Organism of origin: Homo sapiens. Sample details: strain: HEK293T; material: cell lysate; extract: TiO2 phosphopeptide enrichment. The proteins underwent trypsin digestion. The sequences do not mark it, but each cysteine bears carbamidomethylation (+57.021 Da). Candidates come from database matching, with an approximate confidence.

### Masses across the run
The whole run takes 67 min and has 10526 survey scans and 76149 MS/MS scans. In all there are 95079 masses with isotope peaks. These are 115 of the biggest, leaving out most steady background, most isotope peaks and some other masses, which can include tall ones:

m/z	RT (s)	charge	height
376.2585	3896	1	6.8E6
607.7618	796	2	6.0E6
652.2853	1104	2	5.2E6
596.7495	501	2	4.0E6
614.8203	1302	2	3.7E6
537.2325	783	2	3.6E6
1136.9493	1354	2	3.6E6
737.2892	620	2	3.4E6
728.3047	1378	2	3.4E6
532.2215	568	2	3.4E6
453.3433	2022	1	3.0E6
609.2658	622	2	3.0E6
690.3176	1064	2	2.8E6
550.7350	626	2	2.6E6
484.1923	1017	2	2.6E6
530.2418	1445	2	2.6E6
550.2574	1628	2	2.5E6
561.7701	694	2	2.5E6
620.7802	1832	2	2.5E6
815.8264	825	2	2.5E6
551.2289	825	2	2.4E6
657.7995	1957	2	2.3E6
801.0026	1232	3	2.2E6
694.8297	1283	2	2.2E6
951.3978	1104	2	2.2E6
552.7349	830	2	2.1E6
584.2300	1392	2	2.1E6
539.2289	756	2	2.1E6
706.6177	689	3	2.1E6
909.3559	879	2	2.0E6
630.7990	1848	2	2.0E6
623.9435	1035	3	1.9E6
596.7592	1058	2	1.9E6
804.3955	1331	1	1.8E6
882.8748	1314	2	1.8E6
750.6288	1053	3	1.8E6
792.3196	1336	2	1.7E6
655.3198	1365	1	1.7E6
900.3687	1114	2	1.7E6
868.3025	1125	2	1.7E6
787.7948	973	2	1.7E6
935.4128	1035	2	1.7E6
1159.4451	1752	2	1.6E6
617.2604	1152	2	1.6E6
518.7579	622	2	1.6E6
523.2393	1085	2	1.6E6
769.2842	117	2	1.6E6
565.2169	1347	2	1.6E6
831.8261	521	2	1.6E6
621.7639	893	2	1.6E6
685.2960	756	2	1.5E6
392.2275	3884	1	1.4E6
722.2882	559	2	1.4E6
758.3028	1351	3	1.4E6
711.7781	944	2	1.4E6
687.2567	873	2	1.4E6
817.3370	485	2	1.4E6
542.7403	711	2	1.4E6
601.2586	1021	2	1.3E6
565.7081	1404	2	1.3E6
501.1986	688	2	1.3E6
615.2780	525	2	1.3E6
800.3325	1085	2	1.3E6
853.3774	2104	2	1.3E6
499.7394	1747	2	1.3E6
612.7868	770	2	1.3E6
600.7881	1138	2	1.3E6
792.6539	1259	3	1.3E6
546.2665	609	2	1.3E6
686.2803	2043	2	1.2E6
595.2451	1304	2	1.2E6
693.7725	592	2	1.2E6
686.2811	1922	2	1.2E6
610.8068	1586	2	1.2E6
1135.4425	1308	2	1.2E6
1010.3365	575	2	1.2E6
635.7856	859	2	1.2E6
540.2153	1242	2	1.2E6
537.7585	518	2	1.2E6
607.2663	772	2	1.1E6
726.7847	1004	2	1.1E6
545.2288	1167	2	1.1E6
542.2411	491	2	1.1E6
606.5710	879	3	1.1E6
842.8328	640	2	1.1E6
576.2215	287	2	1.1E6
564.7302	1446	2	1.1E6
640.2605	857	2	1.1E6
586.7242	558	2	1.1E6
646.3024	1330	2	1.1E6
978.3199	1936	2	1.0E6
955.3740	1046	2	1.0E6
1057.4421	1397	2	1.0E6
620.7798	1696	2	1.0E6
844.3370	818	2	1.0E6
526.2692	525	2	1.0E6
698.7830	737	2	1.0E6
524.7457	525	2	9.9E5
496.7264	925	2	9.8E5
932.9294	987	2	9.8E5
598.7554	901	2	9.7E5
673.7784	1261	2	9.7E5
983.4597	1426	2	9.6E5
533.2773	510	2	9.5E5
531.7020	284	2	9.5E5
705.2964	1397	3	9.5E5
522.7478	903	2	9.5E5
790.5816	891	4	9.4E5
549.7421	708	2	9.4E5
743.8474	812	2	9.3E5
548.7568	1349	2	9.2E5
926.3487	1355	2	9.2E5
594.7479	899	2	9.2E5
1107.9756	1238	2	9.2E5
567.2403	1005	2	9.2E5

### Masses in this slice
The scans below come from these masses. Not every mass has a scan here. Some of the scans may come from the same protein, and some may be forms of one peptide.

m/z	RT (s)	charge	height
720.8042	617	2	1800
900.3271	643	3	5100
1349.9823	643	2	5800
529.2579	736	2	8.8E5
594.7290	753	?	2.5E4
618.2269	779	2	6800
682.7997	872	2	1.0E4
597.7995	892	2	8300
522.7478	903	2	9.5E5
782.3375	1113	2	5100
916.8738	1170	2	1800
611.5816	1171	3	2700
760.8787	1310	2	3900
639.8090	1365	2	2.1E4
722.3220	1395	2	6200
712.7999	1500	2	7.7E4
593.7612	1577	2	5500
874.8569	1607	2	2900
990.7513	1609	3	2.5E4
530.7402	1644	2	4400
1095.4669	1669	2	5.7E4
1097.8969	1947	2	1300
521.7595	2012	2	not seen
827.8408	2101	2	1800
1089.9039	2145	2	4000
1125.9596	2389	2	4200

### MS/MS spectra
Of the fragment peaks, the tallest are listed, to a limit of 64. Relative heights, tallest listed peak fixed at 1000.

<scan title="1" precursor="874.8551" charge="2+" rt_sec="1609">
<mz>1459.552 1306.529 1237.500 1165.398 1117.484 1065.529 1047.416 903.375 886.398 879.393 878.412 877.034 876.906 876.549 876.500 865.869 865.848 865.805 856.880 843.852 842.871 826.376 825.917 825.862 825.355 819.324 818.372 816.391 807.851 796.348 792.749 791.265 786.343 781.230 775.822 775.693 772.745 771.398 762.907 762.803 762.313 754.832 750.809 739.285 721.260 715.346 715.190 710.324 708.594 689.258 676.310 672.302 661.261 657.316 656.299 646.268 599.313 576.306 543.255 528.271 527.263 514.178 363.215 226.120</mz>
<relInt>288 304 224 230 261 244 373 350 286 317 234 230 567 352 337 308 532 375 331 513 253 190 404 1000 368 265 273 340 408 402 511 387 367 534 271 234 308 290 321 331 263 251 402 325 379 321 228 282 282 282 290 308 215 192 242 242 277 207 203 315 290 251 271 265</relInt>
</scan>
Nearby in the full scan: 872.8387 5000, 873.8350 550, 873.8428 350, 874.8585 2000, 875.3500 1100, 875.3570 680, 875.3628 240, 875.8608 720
Ranked matches: no confident match

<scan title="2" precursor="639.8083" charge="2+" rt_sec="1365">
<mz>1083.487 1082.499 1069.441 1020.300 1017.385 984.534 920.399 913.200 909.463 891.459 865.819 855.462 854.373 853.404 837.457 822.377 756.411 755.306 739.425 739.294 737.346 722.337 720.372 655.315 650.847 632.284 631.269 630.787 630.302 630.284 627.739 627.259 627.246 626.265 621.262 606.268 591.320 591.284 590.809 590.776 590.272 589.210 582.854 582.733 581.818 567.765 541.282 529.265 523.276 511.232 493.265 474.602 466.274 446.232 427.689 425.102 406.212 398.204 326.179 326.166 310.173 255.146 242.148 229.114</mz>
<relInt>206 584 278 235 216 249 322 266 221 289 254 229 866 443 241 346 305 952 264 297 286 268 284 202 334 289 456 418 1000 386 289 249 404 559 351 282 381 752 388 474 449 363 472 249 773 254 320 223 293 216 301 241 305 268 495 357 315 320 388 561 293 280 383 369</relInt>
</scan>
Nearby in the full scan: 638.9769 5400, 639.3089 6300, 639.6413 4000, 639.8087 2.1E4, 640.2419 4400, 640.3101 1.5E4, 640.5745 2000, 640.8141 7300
Ranked matches:
1. VPEVVQT[+79.9663]SSPR (prob. 0.65)
2. VPEVVQTSS[+79.9663]PR (prob. 0.25)
3. VPEVVQTS[+79.9663]SPR (prob. 0.05)
Source protein: Paralemmin-3 (PALM3, A6NDB9)
Ion assignments, assuming the first:
- 446.232: y4
- 627.246: y5
- 755.306: y6
- 854.373: y7
- 427.689: y7 2+
- 1082.499: y9
- 590.272: y10 2+
- 326.166: b3
- 920.399: b8
- 255.146: y2-NH3
- 529.265: y5-H3PO4
- 855.462: y8-H3PO4
- 541.282: y10-H3PO4 2+
- 909.463: b9-H3PO4
- 590.809: p-H3PO4 2+
- 630.787: p-H2O 2+
- 590.776: y10 2+ M+1

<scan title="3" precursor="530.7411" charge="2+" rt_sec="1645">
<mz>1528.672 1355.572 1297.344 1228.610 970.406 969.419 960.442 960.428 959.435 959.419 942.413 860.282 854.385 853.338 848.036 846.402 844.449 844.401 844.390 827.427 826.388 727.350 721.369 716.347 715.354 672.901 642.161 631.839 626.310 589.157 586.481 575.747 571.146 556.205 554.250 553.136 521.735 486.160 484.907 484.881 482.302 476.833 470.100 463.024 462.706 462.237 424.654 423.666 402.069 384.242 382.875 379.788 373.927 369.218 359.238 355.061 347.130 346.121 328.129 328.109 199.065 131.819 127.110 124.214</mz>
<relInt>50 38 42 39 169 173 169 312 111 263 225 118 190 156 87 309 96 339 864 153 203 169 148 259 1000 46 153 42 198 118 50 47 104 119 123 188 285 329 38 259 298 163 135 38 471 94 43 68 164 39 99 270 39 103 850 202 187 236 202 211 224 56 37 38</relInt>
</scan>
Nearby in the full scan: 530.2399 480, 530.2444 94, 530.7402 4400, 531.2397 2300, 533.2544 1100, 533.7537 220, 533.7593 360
Ranked matches:
1. TDEY[+79.9663]LLAR (prob. 0.99)
Source protein: Disabled homolog 2 (DAB2, P98082)
Ion assignments:
- 359.238: y3
- 715.354: y5
- 844.401: y6
- 959.419: y7
- 346.121: b3
- 589.157: b4
- 826.388: y6-H2O
- 942.413: y7-NH3
- 328.109: b3-H2O
- 571.146: b4-H2O
- 521.735: p-H2O 2+
- 486.160: internal EY[+79.9663]L
- 960.428: y7 M+1

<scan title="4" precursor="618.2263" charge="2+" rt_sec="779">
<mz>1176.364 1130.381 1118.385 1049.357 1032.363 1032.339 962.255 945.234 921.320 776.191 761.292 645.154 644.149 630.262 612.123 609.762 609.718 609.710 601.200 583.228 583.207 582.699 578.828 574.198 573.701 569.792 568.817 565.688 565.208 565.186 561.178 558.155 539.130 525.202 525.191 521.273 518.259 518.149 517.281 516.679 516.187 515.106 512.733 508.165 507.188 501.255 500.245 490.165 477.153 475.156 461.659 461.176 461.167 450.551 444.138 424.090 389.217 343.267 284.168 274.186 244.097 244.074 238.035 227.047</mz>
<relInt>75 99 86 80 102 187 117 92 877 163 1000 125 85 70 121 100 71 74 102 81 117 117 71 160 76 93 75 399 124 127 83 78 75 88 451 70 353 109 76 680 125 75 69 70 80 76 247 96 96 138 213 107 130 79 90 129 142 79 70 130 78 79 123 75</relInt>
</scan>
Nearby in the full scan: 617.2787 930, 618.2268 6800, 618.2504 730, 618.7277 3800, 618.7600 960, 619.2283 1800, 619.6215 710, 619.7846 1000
Ranked matches:
1. ADQCY[+79.9663]EDVR (prob. 0.99)
Source protein: Coronin-1A (CORO1A, P31146)
Ion assignments:
- 274.186: y2
- 389.217: y3
- 518.259: y4
- 761.292: y5
- 921.320: y6
- 461.167: y6 2+
- 1049.357: y7
- 525.191: y7 2+
- 582.699: y8 2+
- 475.156: b4
- 962.255: b7
- 500.245: y4-H2O
- 1032.339: y7-NH3
- 516.187: y7-H2O 2+
- 516.679: y7-NH3 2+
- 573.701: y8-H2O 2+
- 574.198: y8-NH3 2+
- 945.234: b7-NH3
- 609.710: p-NH3 2+

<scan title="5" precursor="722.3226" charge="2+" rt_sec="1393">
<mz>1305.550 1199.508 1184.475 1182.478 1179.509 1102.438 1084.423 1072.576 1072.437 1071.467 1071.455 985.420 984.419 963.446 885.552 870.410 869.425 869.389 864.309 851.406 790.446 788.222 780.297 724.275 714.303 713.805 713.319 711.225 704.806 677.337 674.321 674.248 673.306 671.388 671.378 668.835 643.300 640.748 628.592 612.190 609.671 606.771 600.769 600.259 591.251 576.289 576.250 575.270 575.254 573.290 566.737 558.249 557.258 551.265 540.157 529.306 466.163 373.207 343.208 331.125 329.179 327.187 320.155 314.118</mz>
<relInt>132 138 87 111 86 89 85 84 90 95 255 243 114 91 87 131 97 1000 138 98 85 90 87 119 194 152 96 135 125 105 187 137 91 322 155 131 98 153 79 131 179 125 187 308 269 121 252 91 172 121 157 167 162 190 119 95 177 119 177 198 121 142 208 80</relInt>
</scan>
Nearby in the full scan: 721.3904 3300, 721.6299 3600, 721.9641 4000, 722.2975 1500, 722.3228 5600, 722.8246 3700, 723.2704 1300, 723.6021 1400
Ranked matches:
1. MLQSDPY[+79.9663]SVPAR (prob. 0.99)
Source protein: Vinculin (VCL, P18206)
Ion assignments:
- 343.208: y3
- 529.306: y5
- 869.389: y7
- 984.419: y8
- 1071.455: y9
- 1199.508: y10
- 600.259: y10 2+
- 575.254: b5
- 1182.478: y10-NH3
- 591.251: y10-H2O 2+
- 713.319: p-H2O 2+
- 713.805: p-NH3 2+
- 329.179: internal LQS
- 331.125: internal QSD
- 714.303: p-NH3 2+ M+1

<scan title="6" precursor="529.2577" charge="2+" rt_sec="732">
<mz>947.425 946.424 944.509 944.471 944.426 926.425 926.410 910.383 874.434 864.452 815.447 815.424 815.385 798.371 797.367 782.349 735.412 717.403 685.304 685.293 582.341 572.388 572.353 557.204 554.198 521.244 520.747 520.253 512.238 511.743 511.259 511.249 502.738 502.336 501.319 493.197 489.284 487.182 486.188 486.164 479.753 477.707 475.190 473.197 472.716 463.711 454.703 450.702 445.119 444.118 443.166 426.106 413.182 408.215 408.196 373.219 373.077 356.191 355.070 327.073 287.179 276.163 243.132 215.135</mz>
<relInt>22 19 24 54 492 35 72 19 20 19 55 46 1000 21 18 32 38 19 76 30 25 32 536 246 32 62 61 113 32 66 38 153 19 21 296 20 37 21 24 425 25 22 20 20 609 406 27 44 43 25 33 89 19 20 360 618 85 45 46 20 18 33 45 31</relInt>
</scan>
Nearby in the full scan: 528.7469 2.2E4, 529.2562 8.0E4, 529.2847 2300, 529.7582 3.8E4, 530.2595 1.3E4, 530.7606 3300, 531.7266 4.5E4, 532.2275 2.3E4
Ranked matches:
1. IEY[+79.9663]AKPTR (prob. 0.99)
Source protein: Heterogeneous nuclear ribonucleoprotein L (HNRNPL, P14866)
Ion assignments:
- 276.163: y2
- 373.219: y3
- 501.319: y4
- 572.353: y5
- 815.385: y6
- 408.196: y6 2+
- 944.426: y7
- 472.716: y7 2+
- 243.132: b2
- 486.164: b3
- 557.204: b4
- 685.293: b5
- 782.349: b6
- 356.191: y3-NH3
- 797.367: y6-H2O
- 926.410: y7-H2O
- 463.711: y7-H2O 2+
- 215.135: a2
- 520.253: p-H2O 2+
- 520.747: p-NH3 2+
- 355.070: internal EY[+79.9663]-H2O
- 373.077: internal EY[+79.9663]
- 426.106: internal EY[+79.9663]A-H2O
- 443.166: internal Y[+79.9663]AK
- 444.118: internal EY[+79.9663]A
- 521.244: p-NH3 2+ M+1

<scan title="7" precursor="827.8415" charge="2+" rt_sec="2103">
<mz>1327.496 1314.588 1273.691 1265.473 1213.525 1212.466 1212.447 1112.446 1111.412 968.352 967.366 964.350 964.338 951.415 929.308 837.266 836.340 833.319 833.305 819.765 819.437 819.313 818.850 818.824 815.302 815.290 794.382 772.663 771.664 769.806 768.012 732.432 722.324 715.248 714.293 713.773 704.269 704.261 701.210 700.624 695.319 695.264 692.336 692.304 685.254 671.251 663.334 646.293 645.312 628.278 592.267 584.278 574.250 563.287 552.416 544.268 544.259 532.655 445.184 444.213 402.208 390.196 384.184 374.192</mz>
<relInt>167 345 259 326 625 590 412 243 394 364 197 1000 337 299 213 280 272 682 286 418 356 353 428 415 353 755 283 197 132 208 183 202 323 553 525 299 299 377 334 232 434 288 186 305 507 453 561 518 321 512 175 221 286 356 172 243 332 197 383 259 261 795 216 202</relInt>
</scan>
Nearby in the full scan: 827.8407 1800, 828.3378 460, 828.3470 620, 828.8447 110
Ranked matches:
1. VEVDTFMEAY[+79.9663]DQK (prob. 0.99)
Source protein: Ribosomal RNA-processing protein 7 homolog A (RRP7A, Q9Y3A4)
Ion assignments:
- 390.196: y3
- 704.261: y5
- 833.305: y6
- 964.350: y7
- 1111.412: y8
- 1212.466: y9
- 1327.496: y10
- 713.773: y11 2+
- 544.259: b5
- 951.415: b8
- 1265.473: b10
- 815.302: y6-H2O
- 818.824: p-H2O 2+
- 819.313: p-NH3 2+

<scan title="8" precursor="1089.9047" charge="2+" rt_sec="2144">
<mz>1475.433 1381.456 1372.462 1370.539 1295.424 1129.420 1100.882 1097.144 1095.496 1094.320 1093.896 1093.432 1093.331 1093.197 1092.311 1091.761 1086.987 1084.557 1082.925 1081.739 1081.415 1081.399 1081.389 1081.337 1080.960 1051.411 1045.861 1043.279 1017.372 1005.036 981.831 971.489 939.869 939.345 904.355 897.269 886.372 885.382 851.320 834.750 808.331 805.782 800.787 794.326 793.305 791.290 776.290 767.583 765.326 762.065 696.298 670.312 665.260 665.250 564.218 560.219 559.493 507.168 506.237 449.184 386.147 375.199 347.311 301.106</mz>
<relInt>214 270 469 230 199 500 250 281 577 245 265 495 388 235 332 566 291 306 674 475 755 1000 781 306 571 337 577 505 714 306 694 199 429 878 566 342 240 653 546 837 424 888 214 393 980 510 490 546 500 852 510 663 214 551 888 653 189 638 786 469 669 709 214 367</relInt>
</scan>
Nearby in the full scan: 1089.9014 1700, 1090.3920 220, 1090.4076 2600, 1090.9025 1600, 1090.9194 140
Ranked matches:
1. WDFDTQEEY[+79.9663]SEYMNNK (prob. 0.90)
2. WDFDTQEEYS[+79.9663]EYMNNK (prob. 0.10)
Source protein: Protein Red (IK, Q13123)
Ion assignments, assuming the first:
- 375.199: y3
- 506.237: y4
- 885.382: y7
- 939.345: y14 2+
- 449.184: b3
- 564.218: b4
- 665.260: b5
- 793.305: b6
- 1051.411: b8
- 1381.456: b10
- 776.290: b6-NH3
- 904.355: b7-H2O
- 765.326: a6
- 1081.389: p-NH3 2+

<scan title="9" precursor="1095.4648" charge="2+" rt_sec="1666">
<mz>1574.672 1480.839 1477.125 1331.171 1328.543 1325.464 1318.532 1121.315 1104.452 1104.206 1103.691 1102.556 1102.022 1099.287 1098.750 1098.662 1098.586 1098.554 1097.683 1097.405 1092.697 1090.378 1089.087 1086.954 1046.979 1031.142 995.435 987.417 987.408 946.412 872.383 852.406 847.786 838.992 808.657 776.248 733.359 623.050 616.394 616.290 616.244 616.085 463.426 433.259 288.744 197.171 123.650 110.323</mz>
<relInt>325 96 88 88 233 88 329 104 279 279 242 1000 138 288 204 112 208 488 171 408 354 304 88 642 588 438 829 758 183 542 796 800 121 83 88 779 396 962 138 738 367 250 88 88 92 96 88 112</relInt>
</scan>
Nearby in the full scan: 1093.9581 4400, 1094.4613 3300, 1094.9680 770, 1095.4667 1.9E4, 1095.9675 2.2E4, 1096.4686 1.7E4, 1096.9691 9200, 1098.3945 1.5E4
Ranked matches:
1. LGEMWNNTAADDKQPY[+79.9663]EK (prob. 0.60)
Source protein: High mobility group protein B1 (HMGB1, P09429), if the peptide is right
Ion assignments:
- 616.244: y4
- 872.383: y6
- 987.417: y7
- 946.412: b8
- 1318.532: b12
- 1574.672: b14
- 1328.543: y11-NH3
- 1086.954: p-NH3 2+

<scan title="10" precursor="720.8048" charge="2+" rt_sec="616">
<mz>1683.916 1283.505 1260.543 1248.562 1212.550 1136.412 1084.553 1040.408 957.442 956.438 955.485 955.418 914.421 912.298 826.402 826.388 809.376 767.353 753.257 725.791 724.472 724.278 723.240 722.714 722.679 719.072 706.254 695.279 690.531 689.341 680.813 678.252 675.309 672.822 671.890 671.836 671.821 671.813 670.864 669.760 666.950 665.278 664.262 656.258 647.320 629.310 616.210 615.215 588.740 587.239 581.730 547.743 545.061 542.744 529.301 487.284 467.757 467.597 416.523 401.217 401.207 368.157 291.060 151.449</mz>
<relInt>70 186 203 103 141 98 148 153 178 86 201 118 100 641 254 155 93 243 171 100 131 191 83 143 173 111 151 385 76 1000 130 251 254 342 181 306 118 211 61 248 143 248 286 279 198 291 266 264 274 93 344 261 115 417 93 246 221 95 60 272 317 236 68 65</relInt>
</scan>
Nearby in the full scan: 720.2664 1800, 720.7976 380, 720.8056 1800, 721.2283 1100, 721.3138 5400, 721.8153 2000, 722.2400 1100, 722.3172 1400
Ranked matches:
1. LY[+79.9663]EEHCKPER (prob. 0.99)
Source protein: T-box transcription factor TBX2 (TBX2, Q13207)
Ion assignments:
- 401.217: y3
- 529.301: y4
- 689.341: y5
- 826.402: y6
- 542.744: y8 2+
- 664.262: y9 2+
- 615.215: b4
- 912.298: b6
- 1040.408: b7
- 809.376: y6-NH3
- 671.813: p-H3PO4 2+

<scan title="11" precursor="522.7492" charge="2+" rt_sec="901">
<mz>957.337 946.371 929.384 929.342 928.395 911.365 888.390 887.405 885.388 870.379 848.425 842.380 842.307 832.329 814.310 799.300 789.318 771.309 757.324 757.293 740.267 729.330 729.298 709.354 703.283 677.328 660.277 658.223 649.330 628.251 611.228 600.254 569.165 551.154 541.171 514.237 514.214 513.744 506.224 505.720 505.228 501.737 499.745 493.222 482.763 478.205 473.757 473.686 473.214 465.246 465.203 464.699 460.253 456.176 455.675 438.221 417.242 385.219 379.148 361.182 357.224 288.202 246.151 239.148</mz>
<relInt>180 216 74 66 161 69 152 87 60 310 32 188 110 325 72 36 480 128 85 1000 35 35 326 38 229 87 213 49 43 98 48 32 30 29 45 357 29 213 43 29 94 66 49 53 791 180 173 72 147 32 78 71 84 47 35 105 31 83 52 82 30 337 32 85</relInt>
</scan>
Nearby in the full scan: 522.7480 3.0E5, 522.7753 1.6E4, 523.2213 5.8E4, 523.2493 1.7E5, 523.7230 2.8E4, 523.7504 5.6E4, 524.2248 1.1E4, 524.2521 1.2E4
Ranked matches:
1. VREY[+79.9663]ELR (prob. 0.99)
Source protein: Large ribosomal subunit protein uL5 (RPL11, P62913)
Ion assignments:
- 288.202: y2
- 417.242: y3
- 660.277: y4
- 789.318: y5
- 473.214: y6 2+
- 385.219: b3
- 628.251: b4
- 757.293: b5
- 379.148: b5 2+
- 870.379: b6
- 771.309: y5-H2O
- 928.395: y6-NH3
- 464.699: y6-NH3 2+
- 239.148: b2-NH3
- 611.228: b4-NH3
- 740.267: b5-NH3
- 357.224: a3
- 600.254: a4
- 729.298: a5
- 842.380: a6
- 473.757: p-H3PO4 2+
- 513.744: p-H2O 2+
- 514.237: p-NH3 2+
- 658.223: internal REY[+79.9663]E
- 465.203: y6-NH3 2+ M+1

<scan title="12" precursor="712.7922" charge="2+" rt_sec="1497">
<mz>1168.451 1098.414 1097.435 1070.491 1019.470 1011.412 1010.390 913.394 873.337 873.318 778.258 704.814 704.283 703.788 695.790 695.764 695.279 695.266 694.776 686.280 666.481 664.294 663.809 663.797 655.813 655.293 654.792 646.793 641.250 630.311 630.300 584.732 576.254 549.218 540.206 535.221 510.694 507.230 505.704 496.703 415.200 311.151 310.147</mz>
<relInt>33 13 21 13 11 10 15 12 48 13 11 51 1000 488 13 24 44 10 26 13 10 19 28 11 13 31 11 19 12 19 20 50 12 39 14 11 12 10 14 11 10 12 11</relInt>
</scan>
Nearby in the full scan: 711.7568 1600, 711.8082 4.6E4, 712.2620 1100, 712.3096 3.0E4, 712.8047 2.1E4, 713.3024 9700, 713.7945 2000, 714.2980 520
Ranked matches:
1. QQASHY[+79.9663]LY[+79.9663]VR (prob. 0.99)
Source protein: Ribosomal RNA-processing protein 7 homolog A (RRP7A, Q9Y3A4)
Ion assignments:
- 630.300: y4
- 873.337: y5
- 1010.390: y6
- 505.704: y6 2+
- 1097.435: y7
- 549.218: y7 2+
- 1168.451: y8
- 584.732: y8 2+
- 415.200: b4
- 540.206: y7-H2O 2+
- 310.147: b3-H2O
- 535.221: b5-NH3
- 778.258: b6-NH3
- 663.809: p-H3PO4 2+
- 703.788: p-H2O 2+
- 704.283: p-NH3 2+

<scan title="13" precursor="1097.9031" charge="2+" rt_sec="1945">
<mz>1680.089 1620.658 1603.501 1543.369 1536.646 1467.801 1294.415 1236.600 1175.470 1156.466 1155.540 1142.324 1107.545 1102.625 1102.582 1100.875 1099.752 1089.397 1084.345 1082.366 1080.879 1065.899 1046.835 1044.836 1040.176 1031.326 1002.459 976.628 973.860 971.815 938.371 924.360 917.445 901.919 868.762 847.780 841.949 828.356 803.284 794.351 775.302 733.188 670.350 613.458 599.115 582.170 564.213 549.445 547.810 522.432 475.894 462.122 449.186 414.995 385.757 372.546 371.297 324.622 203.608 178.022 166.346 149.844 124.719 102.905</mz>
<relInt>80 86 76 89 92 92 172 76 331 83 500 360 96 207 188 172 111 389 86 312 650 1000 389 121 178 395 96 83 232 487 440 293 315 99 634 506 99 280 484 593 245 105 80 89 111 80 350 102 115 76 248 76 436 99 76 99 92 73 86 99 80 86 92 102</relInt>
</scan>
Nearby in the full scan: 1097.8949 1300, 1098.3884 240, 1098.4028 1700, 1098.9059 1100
Ranked matches:
1. WDFDTQEEYS[+79.9663]EYM[+15.9949]NNK (prob. 0.55)
Source protein: Protein Red (IK, Q13123), if the peptide is right
Ion assignments:
- 449.186: b3
- 564.213: b4
- 1175.470: y9-H3PO4
- 775.302: b6-H2O
- 1065.899: p-CH4SO 2+
- 1089.397: p-NH3 2+

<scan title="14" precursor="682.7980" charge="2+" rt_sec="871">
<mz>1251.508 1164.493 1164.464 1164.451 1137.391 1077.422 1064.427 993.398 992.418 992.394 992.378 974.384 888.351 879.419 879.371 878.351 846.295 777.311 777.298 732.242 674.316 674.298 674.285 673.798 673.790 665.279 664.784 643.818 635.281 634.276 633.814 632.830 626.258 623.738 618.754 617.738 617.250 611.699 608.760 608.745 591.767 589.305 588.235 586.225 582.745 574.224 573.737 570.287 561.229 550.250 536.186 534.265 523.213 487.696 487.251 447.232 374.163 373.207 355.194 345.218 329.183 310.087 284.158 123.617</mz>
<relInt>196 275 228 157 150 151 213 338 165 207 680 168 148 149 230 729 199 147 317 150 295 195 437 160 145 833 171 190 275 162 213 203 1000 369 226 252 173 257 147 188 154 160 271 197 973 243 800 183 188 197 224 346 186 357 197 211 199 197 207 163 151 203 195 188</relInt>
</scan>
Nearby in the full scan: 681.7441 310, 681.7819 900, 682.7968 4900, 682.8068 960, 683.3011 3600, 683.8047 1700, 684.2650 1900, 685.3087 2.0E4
Ranked matches:
1. LSTANTY[+79.9663]SYHK (prob. 0.98)
Source protein: JmjC domain-containing protein 8 (JMJD8, Q96S16)
Ion assignments:
- 447.232: y3
- 534.265: y4
- 777.298: y5
- 878.351: y6
- 992.394: y7
- 1164.464: y9
- 582.745: y9 2+
- 1251.508: y10
- 626.258: y10 2+
- 373.207: b4
- 487.251: b5
- 974.384: y7-H2O
- 487.696: y7-H2O 2+
- 523.213: y8-H2O 2+
- 573.737: y9-H2O 2+
- 574.224: y9-NH3 2+
- 617.250: y10-H2O 2+
- 617.738: y10-NH3 2+
- 284.158: b3-H2O
- 355.194: b4-H2O
- 570.287: b6-H2O
- 633.814: p-H3PO4 2+
- 673.790: p-H2O 2+
- 674.285: p-NH3 2+
- 674.298: p-H2O 2+ M+1

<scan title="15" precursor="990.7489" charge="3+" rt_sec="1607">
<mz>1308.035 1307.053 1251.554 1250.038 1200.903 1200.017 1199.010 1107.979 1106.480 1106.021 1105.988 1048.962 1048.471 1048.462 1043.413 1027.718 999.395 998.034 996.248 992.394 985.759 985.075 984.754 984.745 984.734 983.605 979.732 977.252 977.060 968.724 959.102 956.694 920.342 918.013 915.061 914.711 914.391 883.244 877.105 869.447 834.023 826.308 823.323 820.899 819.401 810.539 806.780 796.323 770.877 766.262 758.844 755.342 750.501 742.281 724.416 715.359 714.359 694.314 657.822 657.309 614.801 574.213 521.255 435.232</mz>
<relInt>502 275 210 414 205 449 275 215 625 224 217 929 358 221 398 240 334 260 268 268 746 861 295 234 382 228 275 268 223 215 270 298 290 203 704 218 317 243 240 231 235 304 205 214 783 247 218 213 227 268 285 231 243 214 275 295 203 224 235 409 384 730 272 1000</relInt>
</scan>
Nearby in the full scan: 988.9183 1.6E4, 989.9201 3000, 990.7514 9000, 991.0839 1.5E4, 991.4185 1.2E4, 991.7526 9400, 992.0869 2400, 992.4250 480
Ranked matches:
1. NDQDTWDY[+79.9663]TNPNLSGQGDPGSNPNKR (prob. 0.85)
Source protein: Heterogeneous nuclear ribonucleoprotein L (HNRNPL, P14866)
Ion assignments:
- 869.447: y8
- 435.232: y8 2+
- 521.255: y10 2+
- 657.309: y13 2+
- 770.877: y15 2+
- 819.401: y16 2+
- 1048.462: y19 2+
- 1105.988: y20 2+
- 1199.010: y21 2+
- 1307.053: y23 2+
- 914.391: y24 3+
- 574.213: b5
- 742.281: b6-H2O
- 984.745: p-H2O 3+
- 985.075: p-NH3 3+

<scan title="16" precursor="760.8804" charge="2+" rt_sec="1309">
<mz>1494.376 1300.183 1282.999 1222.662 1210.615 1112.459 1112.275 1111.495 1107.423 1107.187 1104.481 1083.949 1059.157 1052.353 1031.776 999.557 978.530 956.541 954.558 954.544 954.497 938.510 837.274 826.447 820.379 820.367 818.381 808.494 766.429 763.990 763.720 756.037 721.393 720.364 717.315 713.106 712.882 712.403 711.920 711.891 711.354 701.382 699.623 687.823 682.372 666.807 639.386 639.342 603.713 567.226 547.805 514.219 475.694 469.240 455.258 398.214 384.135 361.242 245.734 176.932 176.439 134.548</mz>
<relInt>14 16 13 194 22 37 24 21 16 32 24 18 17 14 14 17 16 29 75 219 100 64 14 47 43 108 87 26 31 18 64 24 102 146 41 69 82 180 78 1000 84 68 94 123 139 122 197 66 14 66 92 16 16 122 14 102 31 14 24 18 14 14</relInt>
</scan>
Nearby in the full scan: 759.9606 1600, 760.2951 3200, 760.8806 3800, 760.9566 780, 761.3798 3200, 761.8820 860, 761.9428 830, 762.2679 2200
Ranked matches:
1. SIGAAS[+79.9663]PRPQSLEK (prob. 0.85)
Source protein: Histone-lysine N-methyltransferase, H3 lysine-36 specific (NSD1, Q96L73)
Ion assignments:
- 701.382: y6
- 954.544: y8
- 567.226: b6
- 820.367: b8
- 687.823: b13 2+
- 547.805: y10-H3PO4 2+
- 1222.662: y12-H3PO4
- 469.240: b6-H3PO4
- 711.891: p-H3PO4 2+

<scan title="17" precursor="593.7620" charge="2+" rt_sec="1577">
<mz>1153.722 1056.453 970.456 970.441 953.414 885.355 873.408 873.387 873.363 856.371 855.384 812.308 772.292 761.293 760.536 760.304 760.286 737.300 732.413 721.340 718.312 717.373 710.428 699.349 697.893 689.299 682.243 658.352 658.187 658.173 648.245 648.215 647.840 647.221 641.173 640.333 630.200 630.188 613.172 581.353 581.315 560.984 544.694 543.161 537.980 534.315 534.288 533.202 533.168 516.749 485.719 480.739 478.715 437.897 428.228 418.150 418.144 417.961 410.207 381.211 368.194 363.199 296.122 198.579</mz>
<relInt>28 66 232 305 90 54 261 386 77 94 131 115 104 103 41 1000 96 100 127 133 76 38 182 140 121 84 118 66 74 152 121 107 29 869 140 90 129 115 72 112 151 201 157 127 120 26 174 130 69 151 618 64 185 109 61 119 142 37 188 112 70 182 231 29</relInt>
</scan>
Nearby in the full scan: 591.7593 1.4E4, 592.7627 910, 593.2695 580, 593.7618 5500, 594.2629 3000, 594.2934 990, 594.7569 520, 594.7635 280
Ranked matches:
1. ESPLLNDY[+79.9663]R (prob. 0.99)
Source protein: Retrotransposon Gag-like protein 8A (RTL8A, Q9BWD3) (or a close relative)
Ion assignments:
- 418.150: y2
- 647.221: y4
- 760.304: y5
- 873.387: y6
- 970.441: y7
- 485.719: y7 2+
- 630.188: y4-NH3
- 855.384: y6-H2O
- 856.371: y6-NH3
- 953.414: y7-NH3
- 296.122: b3-H2O

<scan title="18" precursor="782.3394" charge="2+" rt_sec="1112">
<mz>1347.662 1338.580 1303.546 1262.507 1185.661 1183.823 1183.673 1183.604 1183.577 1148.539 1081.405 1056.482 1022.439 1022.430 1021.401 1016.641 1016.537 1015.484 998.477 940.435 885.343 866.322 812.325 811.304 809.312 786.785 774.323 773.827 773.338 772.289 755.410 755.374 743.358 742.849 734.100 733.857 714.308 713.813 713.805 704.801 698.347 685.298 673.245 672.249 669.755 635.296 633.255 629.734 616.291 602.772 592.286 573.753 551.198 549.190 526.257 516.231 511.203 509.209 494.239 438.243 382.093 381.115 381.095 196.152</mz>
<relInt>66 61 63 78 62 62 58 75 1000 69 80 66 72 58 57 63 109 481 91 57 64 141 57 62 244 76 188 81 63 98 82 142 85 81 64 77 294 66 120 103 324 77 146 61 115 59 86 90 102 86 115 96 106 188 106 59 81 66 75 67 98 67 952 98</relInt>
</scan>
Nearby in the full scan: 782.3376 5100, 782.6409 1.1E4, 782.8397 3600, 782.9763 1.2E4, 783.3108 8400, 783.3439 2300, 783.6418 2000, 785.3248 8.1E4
Ranked matches:
1. HY[+79.9663]PAPYGPGPGQDK (prob. 0.90)
Source protein: Homeobox protein Hox-B6 (HOXB6, P17509)
Ion assignments:
- 698.347: y7
- 755.374: y8
- 1015.484: y10
- 1183.577: y12
- 592.286: y12 2+
- 713.805: y13 2+
- 381.095: b2
- 549.190: b4
- 809.312: b6
- 866.322: b7
- 526.257: y5-H2O
- 704.801: y13-H2O 2+
- 773.338: p-H2O 2+
- 773.827: p-NH3 2+

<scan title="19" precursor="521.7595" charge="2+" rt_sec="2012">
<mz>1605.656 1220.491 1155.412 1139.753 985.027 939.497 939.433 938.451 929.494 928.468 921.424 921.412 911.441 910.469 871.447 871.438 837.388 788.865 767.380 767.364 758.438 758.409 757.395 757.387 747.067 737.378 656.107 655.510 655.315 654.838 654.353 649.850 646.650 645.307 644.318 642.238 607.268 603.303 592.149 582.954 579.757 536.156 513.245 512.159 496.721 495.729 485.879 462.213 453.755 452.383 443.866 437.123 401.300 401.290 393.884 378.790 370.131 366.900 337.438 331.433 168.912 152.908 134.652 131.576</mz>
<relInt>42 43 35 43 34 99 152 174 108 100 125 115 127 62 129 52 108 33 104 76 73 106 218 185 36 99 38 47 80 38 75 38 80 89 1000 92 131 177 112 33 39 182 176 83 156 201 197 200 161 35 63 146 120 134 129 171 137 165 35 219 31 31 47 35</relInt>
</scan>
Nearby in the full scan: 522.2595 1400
Ranked matches:
1. NGNIY[+79.9663]ILR (prob. 0.50)
2. NGNIY[+79.9663]LIR (prob. 0.50)
Source protein: BBSome complex member BBS1 (BBS1, Q8NFJ9) (or a close relative)
Ion assignments, assuming the first:
- 401.290: y3
- 644.318: y4
- 757.395: y5
- 871.447: y6
- 928.468: y7
- 642.238: b5
- 911.441: y7-NH3
- 513.245: p-NH3 2+

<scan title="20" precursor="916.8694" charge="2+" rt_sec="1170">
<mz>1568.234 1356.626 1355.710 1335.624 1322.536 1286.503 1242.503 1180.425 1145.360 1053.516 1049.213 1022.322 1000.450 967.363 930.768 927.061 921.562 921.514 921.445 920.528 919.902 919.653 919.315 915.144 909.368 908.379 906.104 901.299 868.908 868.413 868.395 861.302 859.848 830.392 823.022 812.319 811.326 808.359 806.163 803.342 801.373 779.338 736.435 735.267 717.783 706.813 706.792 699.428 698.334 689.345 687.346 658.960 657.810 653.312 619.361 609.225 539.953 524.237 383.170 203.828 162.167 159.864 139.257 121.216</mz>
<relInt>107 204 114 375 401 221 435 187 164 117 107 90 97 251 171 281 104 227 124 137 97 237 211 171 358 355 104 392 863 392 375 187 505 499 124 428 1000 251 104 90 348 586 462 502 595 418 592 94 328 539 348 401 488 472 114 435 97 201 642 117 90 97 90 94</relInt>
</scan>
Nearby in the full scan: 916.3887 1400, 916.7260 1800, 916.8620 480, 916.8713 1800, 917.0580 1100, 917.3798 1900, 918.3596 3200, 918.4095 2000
Ranked matches:
1. NPGNQAAY[+79.9663]EHFETM[+15.9949]K (prob. 0.99)
Source protein: Vinculin (VCL, P18206)
Ion assignments:
- 524.237: y4
- 808.359: y6
- 1180.425: y8
- 1322.536: y10
- 811.326: y13 2+
- 859.848: y14 2+
- 383.170: b4
- 653.312: b7

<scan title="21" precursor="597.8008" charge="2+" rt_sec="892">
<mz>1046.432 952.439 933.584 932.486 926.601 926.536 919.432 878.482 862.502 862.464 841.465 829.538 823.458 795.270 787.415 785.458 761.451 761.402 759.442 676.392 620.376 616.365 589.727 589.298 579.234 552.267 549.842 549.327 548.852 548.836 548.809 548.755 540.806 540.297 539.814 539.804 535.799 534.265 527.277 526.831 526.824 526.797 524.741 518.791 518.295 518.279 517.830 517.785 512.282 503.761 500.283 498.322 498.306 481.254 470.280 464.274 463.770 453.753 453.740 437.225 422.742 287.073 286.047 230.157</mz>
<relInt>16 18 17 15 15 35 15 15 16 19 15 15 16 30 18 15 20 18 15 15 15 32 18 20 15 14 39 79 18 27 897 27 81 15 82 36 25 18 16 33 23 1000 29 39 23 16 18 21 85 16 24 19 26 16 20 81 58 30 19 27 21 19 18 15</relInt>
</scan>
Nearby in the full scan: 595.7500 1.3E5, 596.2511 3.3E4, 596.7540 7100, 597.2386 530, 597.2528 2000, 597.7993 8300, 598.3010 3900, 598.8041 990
Ranked matches:
1. TS[+79.9663]PGRPLGTTK (prob. 0.60)
2. T[+79.9663]SPGRPLGTTK (prob. 0.30)
Source protein: UPF0461 protein C5orf24 (C5orf24, Q7Z6I8)
Ion assignments, assuming the first:
- 616.365: y6
- 926.536: y9
- 463.770: y9 2+
- 579.234: b5
- 524.741: b10 2+
- 481.254: b5-H3PO4
- 548.809: p-H3PO4 2+

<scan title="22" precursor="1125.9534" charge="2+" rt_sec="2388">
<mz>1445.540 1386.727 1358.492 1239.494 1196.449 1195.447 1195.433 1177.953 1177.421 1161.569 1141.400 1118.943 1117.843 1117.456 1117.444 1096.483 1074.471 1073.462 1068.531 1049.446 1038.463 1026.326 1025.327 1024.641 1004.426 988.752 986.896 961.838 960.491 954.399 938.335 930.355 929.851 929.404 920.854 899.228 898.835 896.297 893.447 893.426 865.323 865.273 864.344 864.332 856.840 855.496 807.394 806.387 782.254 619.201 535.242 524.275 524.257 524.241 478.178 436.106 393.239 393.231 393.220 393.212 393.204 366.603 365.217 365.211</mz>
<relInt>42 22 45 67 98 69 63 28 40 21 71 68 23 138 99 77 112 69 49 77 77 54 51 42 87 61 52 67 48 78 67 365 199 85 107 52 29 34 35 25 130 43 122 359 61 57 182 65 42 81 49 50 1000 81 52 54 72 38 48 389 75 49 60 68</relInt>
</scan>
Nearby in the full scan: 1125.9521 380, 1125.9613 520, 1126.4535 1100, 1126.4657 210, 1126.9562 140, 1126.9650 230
Ranked matches:
1. [-17.0265]-QPAIMPGQSYGLEDGSCSY[+79.9663]K (prob. 0.65)
2. [-17.0265]-QPAIMPGQSYGLEDGS[+79.9663]CSYK (prob. 0.10)
3. [-17.0265]-QPAIMPGQSYGLEDGSCS[+79.9663]YK (prob. 0.10)
Source protein: Heterogeneous nuclear ribonucleoprotein L (HNRNPL, P14866)
Ion assignments, assuming the first:
- 896.297: y7
- 1025.327: y8
- 1195.433: y10
- 1358.492: y11
- 1445.540: y12
- 864.332: y15 2+
- 929.851: y16 2+
- 393.212: b4
- 524.257: b5
- 806.387: b8
- 893.426: b9
- 619.201: y4-H2O
- 1177.421: y10-H2O
- 920.854: y16-H2O 2+
- 1038.463: b10-H2O
- 1096.483: b11-NH3
- 365.217: a4
- 1117.444: p-NH3 2+
- 930.355: y16 2+ M+1
- 1026.326: y8 M+1

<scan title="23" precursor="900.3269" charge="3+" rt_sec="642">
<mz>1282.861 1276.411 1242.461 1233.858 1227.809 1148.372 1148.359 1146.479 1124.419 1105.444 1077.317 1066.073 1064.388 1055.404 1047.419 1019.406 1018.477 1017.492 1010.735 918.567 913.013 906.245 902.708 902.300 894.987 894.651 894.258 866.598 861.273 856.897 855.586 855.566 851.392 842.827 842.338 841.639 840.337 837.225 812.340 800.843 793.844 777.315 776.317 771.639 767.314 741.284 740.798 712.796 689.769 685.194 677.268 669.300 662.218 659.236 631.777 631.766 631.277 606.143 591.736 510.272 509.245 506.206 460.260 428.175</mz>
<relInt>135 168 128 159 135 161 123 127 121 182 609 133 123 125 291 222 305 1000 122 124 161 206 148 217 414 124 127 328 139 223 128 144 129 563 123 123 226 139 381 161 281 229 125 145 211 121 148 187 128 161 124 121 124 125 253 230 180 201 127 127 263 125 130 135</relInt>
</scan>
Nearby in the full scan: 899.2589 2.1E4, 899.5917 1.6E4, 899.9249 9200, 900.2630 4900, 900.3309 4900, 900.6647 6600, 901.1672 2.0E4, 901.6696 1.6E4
Ranked matches:
1. TDNAGDQHGGGGGGGGGAGAAGGGGGGENY[+79.9663]DD (prob. 0.90)
Source protein: Heterogeneous nuclear ribonucleoprotein L (HNRNPL, P14866)
Ion assignments:
- 606.143: y4
- 906.245: y8
- 1077.317: y11
- 1148.359: y12
- 1276.411: y14
- 1124.419: b13
- 740.798: b19 2+
- 776.317: b20 2+
- 840.337: b22 2+
- 1047.419: b28 2+
- 767.314: b20-H2O 2+
- 894.651: p-NH3 3+

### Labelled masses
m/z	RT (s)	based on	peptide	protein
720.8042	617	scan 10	LY[+79.9663]EEHCKPER	TBX2
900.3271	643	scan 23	TDNAGDQHGGGGGGGGGAGAAGGGGGGENY[+79.9663]DD	HNRNPL
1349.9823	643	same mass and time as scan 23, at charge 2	TDNAGDQHGGGGGGGGGAGAAGGGGGGENY[+79.9663]DD	HNRNPL
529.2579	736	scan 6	IEY[+79.9663]AKPTR	HNRNPL
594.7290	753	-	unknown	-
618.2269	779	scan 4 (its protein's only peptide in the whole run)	ADQCY[+79.9663]EDVR	CORO1A (rests on one peptide)
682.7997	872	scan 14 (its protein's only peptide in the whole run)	LSTANTY[+79.9663]SYHK	JMJD8 (rests on one peptide)
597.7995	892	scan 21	TS[+79.9663]PGRPLGTTK (site uncertain)	C5orf24
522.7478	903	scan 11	VREY[+79.9663]ELR	RPL11
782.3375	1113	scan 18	HY[+79.9663]PAPYGPGPGQDK	HOXB6
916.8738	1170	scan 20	NPGNQAAY[+79.9663]EHFETM[+15.9949]K	VCL
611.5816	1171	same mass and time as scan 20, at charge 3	NPGNQAAY[+79.9663]EHFETM[+15.9949]K	VCL
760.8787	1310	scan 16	SIGAAS[+79.9663]PRPQSLEK	NSD1
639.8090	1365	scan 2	VPEVVQT[+79.9663]SSPR (site uncertain)	PALM3
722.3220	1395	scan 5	MLQSDPY[+79.9663]SVPAR	VCL
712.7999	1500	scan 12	QQASHY[+79.9663]LY[+79.9663]VR	RRP7A
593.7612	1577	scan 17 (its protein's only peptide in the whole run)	ESPLLNDY[+79.9663]R	RTL8A (or a close relative) (rests on one peptide)
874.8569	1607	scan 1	unknown	-
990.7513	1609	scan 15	NDQDTWDY[+79.9663]TNPNLSGQGDPGSNPNKR	HNRNPL
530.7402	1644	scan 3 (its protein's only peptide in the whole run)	TDEY[+79.9663]LLAR	DAB2 (rests on one peptide)
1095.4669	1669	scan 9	LGEMWNNTAADDKQPY[+79.9663]EK (uncertain)	HMGB1, if the peptide is right
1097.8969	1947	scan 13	WDFDTQEEYS[+79.9663]EYM[+15.9949]NNK (uncertain)	IK, if the peptide is right
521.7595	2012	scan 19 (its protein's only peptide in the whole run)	NGNIY[+79.9663]ILR (I or L uncertain)	BBS1 (or a close relative) (rests on one peptide)
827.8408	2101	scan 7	VEVDTFMEAY[+79.9663]DQK	RRP7A
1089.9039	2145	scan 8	WDFDTQEEY[+79.9663]SEYMNNK (site uncertain)	IK
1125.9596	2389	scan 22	[-17.0265]-QPAIMPGQSYGLEDGSCSY[+79.9663]K (site uncertain)	HNRNPL

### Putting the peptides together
- Scans 5 and 20: 2 peptides of Vinculin (VCL, P18206). These scans cover residues 94-105 and 685-699 of its 1134 residues.
- Scans 6, 15, 22 and 23: 4 peptides of Heterogeneous nuclear ribonucleoprotein L (HNRNPL, P14866). These scans cover residues 63-94, 265-272, 278-303 and 456-475 of its 589 residues.
- Scans 7 and 12: 2 peptides of Ribosomal RNA-processing protein 7 homolog A (RRP7A, Q9Y3A4). These scans cover residues 34-43 and 171-183 of its 280 residues.